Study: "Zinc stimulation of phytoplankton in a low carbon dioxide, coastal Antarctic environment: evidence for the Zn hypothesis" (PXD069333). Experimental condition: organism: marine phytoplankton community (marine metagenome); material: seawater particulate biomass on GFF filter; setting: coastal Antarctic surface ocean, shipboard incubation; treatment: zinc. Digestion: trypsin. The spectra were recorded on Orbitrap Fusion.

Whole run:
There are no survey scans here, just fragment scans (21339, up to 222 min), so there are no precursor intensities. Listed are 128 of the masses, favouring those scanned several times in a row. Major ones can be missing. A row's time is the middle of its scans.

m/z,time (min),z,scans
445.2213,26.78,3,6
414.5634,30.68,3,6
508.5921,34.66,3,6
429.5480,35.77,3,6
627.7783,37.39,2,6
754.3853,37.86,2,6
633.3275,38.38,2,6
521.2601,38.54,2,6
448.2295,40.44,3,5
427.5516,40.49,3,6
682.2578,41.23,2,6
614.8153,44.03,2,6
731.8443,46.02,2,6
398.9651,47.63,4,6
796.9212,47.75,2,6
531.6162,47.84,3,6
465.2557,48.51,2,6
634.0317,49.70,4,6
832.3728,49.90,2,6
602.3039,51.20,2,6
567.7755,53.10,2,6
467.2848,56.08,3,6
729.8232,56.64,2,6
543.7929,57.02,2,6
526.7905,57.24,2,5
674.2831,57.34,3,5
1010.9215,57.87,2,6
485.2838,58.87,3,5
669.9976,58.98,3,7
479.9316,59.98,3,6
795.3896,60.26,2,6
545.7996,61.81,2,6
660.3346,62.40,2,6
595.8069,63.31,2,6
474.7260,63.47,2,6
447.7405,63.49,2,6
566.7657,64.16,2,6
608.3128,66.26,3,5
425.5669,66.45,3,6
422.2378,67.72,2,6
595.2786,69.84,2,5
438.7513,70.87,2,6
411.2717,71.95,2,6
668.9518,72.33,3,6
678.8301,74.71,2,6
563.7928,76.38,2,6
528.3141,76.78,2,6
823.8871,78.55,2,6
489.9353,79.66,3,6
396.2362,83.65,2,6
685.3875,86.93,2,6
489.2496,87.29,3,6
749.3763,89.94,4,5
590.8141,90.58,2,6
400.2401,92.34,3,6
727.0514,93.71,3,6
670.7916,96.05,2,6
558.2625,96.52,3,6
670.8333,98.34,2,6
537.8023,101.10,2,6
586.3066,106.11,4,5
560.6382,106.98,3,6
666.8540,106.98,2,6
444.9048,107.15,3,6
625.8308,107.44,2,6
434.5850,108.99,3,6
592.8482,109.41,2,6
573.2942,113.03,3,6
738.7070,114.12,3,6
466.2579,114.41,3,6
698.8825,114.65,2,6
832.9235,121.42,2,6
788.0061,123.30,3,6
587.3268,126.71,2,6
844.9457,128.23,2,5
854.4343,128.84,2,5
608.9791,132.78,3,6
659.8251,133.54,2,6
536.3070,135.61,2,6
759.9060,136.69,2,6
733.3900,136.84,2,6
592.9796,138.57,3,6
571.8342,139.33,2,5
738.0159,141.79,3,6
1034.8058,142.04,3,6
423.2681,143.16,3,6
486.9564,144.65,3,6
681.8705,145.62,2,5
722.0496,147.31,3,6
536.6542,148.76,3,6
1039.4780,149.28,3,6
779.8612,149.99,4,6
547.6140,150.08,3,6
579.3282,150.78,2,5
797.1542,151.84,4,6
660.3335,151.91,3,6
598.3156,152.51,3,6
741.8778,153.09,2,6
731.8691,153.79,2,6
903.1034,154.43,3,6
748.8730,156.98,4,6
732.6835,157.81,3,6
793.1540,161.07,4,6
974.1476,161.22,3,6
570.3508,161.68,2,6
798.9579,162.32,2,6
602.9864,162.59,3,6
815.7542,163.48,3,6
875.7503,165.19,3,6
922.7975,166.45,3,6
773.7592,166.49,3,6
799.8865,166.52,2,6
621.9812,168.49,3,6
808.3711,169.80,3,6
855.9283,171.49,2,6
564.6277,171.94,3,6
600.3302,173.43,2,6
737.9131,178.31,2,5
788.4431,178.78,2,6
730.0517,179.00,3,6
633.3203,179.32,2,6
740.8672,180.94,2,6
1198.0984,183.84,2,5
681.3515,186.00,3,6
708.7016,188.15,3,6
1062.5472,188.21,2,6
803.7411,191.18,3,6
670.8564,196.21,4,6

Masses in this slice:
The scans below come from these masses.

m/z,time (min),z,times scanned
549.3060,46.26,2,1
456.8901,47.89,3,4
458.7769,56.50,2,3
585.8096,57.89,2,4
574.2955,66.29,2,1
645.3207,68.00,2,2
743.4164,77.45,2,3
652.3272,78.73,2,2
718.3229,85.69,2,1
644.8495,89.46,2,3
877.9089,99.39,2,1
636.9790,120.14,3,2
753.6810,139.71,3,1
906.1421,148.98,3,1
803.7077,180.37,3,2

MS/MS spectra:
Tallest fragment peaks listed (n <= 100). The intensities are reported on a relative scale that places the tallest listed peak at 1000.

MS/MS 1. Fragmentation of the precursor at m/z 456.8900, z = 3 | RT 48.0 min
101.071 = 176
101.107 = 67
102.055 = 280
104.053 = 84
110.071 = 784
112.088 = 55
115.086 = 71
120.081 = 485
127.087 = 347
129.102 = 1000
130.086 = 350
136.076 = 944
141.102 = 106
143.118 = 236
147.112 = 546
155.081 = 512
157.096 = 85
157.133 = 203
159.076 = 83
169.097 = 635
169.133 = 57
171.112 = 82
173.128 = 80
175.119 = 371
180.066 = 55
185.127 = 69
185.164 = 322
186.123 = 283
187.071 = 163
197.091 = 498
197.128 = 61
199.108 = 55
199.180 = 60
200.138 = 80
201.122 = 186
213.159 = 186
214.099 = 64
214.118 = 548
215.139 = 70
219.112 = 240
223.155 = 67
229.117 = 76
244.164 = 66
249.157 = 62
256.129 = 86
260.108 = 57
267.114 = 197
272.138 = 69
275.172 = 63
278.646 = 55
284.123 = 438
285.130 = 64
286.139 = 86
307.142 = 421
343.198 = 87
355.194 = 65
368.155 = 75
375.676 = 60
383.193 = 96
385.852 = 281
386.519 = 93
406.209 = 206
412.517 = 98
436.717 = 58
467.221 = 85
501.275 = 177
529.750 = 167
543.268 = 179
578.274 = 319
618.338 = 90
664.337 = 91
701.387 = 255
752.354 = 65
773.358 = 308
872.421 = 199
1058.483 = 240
Candidate peptides:
#1 VNPGEVTEHVC(cam)K: confident
Assigned peaks:
y1+ +K: 147.112
y2+ +C(cam): 307.142
y3+ +V: 406.209
y4+ +H: 543.268
y4++: 272.138
y6+ +TE: 773.358
y7+ +V: 872.421
y7++: 436.717
y9+ +GE: 1058.483
y9++: 529.750
y10++ +P: 578.274
y10+++: 385.852
b2+ +VN: 214.118
y1-H2O+: 129.102
y1-NH3+: 130.086
b2-NH3+: 197.091
a2+: 186.123
int. PGE: 284.123
int. GEV: 286.139
int. TEH: 368.155
int. PGEV: 383.193
int. VTEH: 467.221
imm K: 101.107
imm E: 102.055
imm H: 110.071

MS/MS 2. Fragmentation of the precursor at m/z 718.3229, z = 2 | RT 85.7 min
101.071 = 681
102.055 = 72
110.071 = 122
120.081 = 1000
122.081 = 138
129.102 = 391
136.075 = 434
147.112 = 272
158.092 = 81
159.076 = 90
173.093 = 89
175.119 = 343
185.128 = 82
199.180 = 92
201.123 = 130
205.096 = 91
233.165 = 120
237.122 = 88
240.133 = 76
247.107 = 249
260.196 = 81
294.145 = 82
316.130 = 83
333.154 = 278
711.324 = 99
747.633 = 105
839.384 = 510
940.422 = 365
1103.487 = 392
Candidate peptides:
#1 FGQYTGANYMAGR: confident
Assigned peaks:
y1+ +R: 175.119
y6+: 711.324
y9+ +TGA: 940.422
y10+ +Y: 1103.487
b2+ +FG: 205.096
b3+ +Q: 333.154
b8+: 839.384
y1-NH3+: 158.092
b3-NH3+: 316.130
int. TG: 159.076
imm Q: 101.071
imm F: 120.081
imm Y: 136.075

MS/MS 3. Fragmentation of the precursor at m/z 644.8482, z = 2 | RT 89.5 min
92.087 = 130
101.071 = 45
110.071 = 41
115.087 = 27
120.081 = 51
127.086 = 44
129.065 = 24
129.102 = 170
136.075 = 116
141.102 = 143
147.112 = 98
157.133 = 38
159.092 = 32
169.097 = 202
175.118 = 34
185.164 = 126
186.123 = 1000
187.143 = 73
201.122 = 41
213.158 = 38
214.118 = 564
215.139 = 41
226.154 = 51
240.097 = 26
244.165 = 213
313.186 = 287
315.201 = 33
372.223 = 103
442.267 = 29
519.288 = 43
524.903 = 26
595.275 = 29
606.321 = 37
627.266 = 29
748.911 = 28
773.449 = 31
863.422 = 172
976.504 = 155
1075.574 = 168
Candidate peptides:
#1 NVVIEQSFGAPK: confident
Assigned peaks:
y1+ +K: 147.112
y2+ +P: 244.165
y3+ +A: 315.201
y4+ +G: 372.223
y5+ +F: 519.288
y6+ +S: 606.321
y8+ +EQ: 863.422
y9+ +I: 976.504
y10+ +V: 1075.574
b2+ +NV: 214.118
b3+ +V: 313.186
y1-H2O+: 129.102
y2-H2O+: 226.154
a2+: 186.123
int. GA: 129.065
int. AP-CO: 141.102
int. AP: 169.097
int. VI-CO: 185.164
int. VI: 213.158
imm Q: 101.071
imm F: 120.081

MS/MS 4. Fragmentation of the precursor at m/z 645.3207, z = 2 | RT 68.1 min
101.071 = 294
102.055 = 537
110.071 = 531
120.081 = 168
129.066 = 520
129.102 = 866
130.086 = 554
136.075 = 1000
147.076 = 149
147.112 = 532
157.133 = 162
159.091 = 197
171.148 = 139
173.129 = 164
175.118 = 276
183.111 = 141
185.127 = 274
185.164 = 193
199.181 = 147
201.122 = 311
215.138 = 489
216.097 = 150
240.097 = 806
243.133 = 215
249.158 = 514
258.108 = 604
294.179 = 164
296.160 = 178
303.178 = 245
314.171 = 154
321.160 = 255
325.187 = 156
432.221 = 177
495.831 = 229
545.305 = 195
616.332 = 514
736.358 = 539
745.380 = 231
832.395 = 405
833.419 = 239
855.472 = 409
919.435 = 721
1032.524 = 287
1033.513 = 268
Candidate peptides:
#1 EQLSSEAIEAGR: possible
#2 EQLSSEALEAGR: possible
The I/L forms fit the peaks equally well.
Assigned peaks (top candidate):
y1+ +R: 175.118
y3+ +AG: 303.178
y4+ +E: 432.221
y5+ +I: 545.305
y6+ +A: 616.332
y7+ +E: 745.380
y9+ +SS: 919.435
y10+ +L: 1032.524
b2+ +EQ: 258.108
b2-H2O+: 240.097
a1+: 102.055
int. EAI-H2O: 296.160
int. EAI: 314.171
imm Q: 101.071

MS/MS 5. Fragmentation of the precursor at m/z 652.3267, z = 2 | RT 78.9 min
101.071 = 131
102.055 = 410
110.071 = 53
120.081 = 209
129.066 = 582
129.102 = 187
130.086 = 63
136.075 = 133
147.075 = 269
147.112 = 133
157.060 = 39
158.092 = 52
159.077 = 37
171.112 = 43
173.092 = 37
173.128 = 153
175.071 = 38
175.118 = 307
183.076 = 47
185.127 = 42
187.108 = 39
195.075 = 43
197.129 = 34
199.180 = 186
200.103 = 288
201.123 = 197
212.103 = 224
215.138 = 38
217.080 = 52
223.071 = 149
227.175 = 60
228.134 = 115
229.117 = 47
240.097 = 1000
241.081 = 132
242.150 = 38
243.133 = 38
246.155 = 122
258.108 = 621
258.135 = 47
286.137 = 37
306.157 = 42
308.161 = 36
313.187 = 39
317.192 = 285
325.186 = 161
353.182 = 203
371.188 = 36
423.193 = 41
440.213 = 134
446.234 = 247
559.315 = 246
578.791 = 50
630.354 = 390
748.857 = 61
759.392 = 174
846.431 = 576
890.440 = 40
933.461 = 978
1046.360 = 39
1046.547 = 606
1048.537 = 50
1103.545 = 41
Candidate peptides:
#1 EQLSSEAIEAGR(me): unlikely
#2 EQLSSEALEAGR(me): unlikely
#3 EQLSSEAIE(me)AGR: unlikely
Assigned peaks (top candidate):
y2+ +GR(me): 246.155
y3+ +A: 317.192
y4+ +E: 446.234
y5+ +I: 559.315
y6+ +A: 630.354
y7+ +E: 759.392
y8+ +S: 846.431
y9+ +S: 933.461
y10+ +L: 1046.547
b2+ +EQ: 258.108
b3+ +L: 371.188
y11-H2O++: 578.791
b2-H2O+: 240.097
b2-NH3+: 241.081
b3-H2O+: 353.182
b4-H2O+: 440.213
a1+: 102.055
int. AG: 129.066
int. SS-CO: 147.075
int. SS-H2O: 157.060
int. LS-CO: 173.128
int. SS: 175.071
int. AI: 185.127
int. LS: 201.123
int. IE-CO: 215.138
int. SE: 217.080
int. QL: 242.150
int. IE: 243.133
imm Q: 101.071

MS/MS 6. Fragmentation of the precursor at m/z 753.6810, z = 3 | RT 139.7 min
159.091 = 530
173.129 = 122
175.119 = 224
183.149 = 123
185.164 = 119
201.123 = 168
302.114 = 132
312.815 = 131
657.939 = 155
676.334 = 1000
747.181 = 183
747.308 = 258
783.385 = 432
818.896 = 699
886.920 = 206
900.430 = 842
Candidate peptides: not identified

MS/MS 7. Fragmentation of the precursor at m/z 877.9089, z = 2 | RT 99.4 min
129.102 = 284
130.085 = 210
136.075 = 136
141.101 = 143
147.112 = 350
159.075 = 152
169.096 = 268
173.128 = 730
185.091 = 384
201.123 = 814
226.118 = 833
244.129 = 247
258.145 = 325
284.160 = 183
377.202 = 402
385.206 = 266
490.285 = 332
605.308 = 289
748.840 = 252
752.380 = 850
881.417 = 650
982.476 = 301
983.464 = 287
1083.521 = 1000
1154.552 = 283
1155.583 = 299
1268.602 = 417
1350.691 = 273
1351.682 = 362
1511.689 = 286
Candidate peptides:
#1 GSVENNATTEFDLTEK: confident
Assigned peaks:
y1+ +K: 147.112
y3+ +TE: 377.202
y4+ +L: 490.285
y5+ +D: 605.308
y6+ +F: 752.380
y7+ +E: 881.417
y8+ +T: 982.476
y9+ +T: 1083.521
y10+ +A: 1154.552
y11+ +N: 1268.602
y13+ +EN: 1511.689
b3+ +GSV: 244.129
y1-H2O+: 129.102
y1-NH3+: 130.085
y2-H2O+: 258.145
b3-H2O+: 226.118

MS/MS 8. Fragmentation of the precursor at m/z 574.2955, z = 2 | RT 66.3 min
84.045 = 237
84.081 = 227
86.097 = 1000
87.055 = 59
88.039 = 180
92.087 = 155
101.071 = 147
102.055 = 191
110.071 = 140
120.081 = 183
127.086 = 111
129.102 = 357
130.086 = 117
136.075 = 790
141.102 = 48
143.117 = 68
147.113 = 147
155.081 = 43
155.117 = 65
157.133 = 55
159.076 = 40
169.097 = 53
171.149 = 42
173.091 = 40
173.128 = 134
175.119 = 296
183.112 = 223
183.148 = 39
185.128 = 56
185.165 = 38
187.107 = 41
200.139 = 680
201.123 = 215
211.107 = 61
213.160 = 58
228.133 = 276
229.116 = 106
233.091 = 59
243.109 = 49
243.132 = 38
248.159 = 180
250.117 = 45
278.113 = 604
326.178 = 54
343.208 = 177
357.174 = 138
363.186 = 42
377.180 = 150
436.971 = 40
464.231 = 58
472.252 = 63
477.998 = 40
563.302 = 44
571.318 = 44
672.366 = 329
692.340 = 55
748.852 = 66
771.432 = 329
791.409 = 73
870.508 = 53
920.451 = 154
Candidate peptides:
#1 NLEVEVTDTK: confident
Assigned peaks:
y1+ +K: 147.113
y2+ +T: 248.159
y3+ +D: 363.186
y4+ +T: 464.231
y5+ +V: 563.302
y6+ +E: 692.340
y7+ +V: 791.409
y8+ +E: 920.451
b2+ +NL: 228.133
b3+ +E: 357.174
y1-H2O+: 129.102
y1-NH3+: 130.086
b2-NH3+: 211.107
a1+: 87.055
a2+: 200.139
imm E-H2O: 84.045
imm K-NH3: 84.081
imm L/I: 86.097
imm D: 88.039
imm E: 102.055

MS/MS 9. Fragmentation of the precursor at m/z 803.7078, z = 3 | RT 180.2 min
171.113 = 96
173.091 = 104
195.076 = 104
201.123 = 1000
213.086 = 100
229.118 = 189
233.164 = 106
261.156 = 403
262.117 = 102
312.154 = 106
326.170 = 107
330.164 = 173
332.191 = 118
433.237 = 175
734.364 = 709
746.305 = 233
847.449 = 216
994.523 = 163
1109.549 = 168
Candidate peptides: unidentified

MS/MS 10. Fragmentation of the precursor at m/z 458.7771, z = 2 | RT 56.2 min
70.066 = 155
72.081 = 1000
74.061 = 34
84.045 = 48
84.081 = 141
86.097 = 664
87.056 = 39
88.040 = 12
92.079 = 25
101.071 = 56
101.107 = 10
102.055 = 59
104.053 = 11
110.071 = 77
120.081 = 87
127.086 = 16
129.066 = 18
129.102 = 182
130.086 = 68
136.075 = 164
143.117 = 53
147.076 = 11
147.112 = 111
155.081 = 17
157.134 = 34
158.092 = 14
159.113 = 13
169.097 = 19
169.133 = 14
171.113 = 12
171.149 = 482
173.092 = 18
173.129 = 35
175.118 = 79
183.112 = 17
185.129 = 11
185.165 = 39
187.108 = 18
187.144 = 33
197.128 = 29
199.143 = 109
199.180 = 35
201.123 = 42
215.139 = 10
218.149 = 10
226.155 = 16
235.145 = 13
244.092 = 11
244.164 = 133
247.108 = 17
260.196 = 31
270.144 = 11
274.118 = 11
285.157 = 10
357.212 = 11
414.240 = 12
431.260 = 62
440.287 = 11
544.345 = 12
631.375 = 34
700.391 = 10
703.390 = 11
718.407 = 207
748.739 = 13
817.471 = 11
Candidate peptides:
#1 VVSSIGNLK: confident
Assigned peaks:
y1+ +K: 147.112
y2+ +L: 260.196
y4+ +GN: 431.260
y5+ +I: 544.345
y6+ +S: 631.375
y7+ +S: 718.407
y8+ +V: 817.471
b2+ +VV: 199.143
y1-H2O+: 129.102
y1-NH3+: 130.086
y3-NH3+: 357.212
y7-H2O+: 700.391
a2+: 171.149
int. IG-CO: 143.117
int. VS-CO: 159.113
int. VS-H2O: 169.097
int. IG: 171.113
int. SI-CO: 173.129
int. SI-H2O: 183.112
int. VS: 187.108
int. SI: 201.123
int. IGN: 285.157
imm V: 72.081
imm K-NH3: 84.081
imm L/I: 86.097
imm N: 87.056
imm K: 101.107

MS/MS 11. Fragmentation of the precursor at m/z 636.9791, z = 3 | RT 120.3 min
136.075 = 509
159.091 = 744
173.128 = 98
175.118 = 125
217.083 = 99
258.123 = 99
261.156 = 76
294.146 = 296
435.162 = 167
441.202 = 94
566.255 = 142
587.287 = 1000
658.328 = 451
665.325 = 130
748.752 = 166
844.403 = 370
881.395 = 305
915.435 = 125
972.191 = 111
Candidate peptides:
#1 EHDALVTDIAWAPNSNR: confident
Assigned peaks:
y1+ +R: 175.118
y5+: 587.287
y5++: 294.146
y6+ +A: 658.328
y7+ +W: 844.403
y8+ +A: 915.435
b5+: 566.255
b6+ +V: 665.325
b8+ +TD: 881.395
b8++: 441.202
b4-H2O+: 435.162
int. TD: 217.083
int. AW: 258.123
imm W: 159.091

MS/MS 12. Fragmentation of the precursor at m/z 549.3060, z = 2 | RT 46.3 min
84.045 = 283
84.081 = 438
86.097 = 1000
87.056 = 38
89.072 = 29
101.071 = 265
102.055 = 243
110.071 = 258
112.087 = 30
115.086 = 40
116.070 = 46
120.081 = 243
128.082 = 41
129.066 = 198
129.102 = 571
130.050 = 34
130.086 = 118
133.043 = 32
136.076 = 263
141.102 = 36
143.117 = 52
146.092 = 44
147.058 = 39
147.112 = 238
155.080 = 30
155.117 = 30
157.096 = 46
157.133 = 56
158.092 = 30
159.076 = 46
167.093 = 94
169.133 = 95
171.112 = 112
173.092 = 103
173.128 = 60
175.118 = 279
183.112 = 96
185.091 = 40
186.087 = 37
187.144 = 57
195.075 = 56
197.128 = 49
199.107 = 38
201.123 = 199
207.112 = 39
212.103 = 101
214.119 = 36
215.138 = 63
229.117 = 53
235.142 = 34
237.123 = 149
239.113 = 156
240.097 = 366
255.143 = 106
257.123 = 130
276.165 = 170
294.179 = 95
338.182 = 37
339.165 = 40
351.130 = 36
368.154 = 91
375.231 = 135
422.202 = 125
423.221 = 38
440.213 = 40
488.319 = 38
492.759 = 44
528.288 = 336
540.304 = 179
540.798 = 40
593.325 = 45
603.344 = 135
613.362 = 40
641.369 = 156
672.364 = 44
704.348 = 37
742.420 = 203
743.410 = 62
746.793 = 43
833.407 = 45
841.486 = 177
Candidate peptides:
#1 QQVTLGGAAPR: confident
Assigned peaks:
y1+ +R: 175.118
y6+: 528.288
y7+ +L: 641.369
y8+ +T: 742.420
y9+ +V: 841.486
b2+ +QQ: 257.123
y1-NH3+: 158.092
y2-NH3+: 255.143
b2-H2O+: 239.113
b2-NH3+: 240.097
b3-H2O+: 338.182
b3-NH3+: 339.165
b4-NH3+: 440.213
a1+: 101.071
p-H2O++: 540.304
int. GGA: 186.087
imm Q-NH3: 84.045
imm L/I: 86.097
imm R-NH3: 112.087

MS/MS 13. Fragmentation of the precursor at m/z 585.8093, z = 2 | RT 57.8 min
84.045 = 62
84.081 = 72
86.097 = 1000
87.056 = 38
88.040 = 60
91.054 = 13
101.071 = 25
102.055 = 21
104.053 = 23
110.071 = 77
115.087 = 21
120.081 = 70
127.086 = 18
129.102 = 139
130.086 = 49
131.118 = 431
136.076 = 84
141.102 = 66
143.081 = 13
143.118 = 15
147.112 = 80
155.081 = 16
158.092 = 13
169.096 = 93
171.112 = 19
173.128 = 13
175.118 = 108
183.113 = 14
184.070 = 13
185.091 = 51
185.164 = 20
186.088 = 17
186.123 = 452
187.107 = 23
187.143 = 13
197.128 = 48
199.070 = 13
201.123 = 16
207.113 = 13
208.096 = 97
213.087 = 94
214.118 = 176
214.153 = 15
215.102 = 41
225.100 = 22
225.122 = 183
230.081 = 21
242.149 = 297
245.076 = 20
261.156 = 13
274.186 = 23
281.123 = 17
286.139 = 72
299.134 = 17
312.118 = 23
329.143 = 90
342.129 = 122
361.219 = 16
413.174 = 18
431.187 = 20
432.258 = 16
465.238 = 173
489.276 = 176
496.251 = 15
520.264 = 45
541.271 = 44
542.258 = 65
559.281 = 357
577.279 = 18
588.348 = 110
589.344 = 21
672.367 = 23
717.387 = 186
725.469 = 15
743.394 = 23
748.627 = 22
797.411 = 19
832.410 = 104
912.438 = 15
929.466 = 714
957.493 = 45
Candidate peptides:
#1 LQPDEVGASVR: confident
Assigned peaks:
y1+ +R: 175.118
y2+ +V: 274.186
y3+ +S: 361.219
y4+ +A: 432.258
y5+ +G: 489.276
y6+ +V: 588.348
y7+ +E: 717.387
y8+ +D: 832.410
y9+ +P: 929.466
y9++: 465.238
b2+ +LQ: 242.149
y1-NH3+: 158.092
y9-NH3+: 912.438
y10-H2O++: 520.264
b2-NH3+: 225.122
a2+: 214.153
int. SV-H2O: 169.096
int. PD-CO: 185.091
int. SV: 187.107
int. PD: 213.087
int. DE: 245.076
int. EVG: 286.139
int. PDE: 342.129
imm E-H2O: 84.045
imm L/I: 86.097
imm D: 88.040
imm Q: 101.071
imm E: 102.055

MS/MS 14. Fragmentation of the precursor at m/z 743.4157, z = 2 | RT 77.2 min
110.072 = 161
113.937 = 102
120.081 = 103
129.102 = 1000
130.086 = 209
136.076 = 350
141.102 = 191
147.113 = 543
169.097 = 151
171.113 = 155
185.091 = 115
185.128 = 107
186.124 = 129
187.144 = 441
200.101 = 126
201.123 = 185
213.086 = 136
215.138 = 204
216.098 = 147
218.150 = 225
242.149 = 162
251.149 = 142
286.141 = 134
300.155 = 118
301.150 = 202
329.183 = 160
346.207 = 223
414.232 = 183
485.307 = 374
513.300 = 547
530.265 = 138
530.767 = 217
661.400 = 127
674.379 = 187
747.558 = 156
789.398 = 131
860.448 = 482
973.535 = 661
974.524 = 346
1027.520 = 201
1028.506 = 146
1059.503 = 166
Candidate peptides:
#1 KGDLVLADSQLQAK: confident
Assigned peaks:
y1+ +K: 147.113
y2+ +A: 218.150
y3+ +Q: 346.207
y6+ +SQL: 674.379
y7+ +D: 789.398
y8+ +A: 860.448
y9+ +L: 973.535
b2+ +KG: 186.124
b3+ +D: 301.150
b4+ +L: 414.232
b5+ +V: 513.300
y1-H2O+: 129.102
y1-NH3+: 130.086
y2-NH3+: 201.123
y3-NH3+: 329.183
b2-NH3+: 169.097
a5+: 485.307
int. LA: 185.128
int. QA: 200.101
int. SQ: 216.098
int. QL: 242.149
int. GDL: 286.141
int. LAD: 300.155

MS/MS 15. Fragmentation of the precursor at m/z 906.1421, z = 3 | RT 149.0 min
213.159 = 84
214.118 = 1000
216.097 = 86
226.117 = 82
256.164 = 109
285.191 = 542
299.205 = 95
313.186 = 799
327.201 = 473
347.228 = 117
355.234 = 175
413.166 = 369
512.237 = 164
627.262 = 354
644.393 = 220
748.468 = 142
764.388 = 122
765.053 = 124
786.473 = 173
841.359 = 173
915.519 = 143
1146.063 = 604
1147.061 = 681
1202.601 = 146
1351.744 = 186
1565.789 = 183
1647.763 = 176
Candidate peptides:
#1 AAAVLPGEEVDVDVADLHEAAPTVTVK: probable
Assigned peaks:
y3+ +TVK: 347.228
y6+ +PTV: 644.393
y8+ +AA: 786.473
y9+ +E: 915.519
y13+: 1351.744
y15+ +DV: 1565.789
y22++: 1146.063
y23++ +L: 1202.601
b3+ +AAA: 214.118
b4+ +V: 313.186
a4+: 285.191
int. VL: 213.159
int. AAVL: 355.234
int. PGEE: 413.166
int. PGEEVD: 627.262

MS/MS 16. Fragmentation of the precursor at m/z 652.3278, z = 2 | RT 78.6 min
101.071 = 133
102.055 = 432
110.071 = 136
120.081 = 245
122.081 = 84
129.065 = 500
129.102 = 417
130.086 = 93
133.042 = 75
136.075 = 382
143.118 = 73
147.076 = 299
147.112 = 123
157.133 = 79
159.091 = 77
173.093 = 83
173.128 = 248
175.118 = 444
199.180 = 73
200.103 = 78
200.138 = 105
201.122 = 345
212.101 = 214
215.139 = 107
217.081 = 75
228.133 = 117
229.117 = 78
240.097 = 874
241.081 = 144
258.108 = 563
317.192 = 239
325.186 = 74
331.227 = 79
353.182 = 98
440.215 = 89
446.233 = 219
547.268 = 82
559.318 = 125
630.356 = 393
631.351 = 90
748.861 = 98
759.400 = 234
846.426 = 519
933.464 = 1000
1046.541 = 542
Candidate peptides:
#1 EQLSSEAIE(me)AGR: unlikely
#2 EQLSSEALE(me)AGR: unlikely
#3 EQLSSEAIEAGR(me): unlikely
Assigned peaks (top candidate):
y1+ +R: 175.118
y4+ +E(me)AG: 446.233
y5+ +I: 559.318
y6+ +A: 630.356
y7+ +E: 759.400
y8+ +S: 846.426
y9+ +S: 933.464
y10+ +L: 1046.541
b2+ +EQ: 258.108
b2-H2O+: 240.097
b2-NH3+: 241.081
b3-H2O+: 353.182
b4-H2O+: 440.215
a1+: 102.055
int. AG: 129.065
int. LS-CO: 173.128
int. LS: 201.122
int. SE: 217.081
imm Q: 101.071

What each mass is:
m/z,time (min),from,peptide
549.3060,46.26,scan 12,QQVTLGGAAPR
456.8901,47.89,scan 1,VNPGEVTEHVC(cam)K
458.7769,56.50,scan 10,VVSSIGNLK
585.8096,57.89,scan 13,LQPDEVGASVR
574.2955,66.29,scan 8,NLEVEVTDTK
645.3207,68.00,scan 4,EQLSSEAIEAGR (I or L uncertain)
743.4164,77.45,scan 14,KGDLVLADSQLQAK
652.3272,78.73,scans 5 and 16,EQLSSEAIEAGR(me) (only a guess)
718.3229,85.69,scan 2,FGQYTGANYMAGR
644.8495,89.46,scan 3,NVVIEQSFGAPK
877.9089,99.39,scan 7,GSVENNATTEFDLTEK
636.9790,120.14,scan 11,EHDALVTDIAWAPNSNR
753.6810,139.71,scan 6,unassigned
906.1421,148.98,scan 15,AAAVLPGEEVDVDVADLHEAAPTVTVK
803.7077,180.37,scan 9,unassigned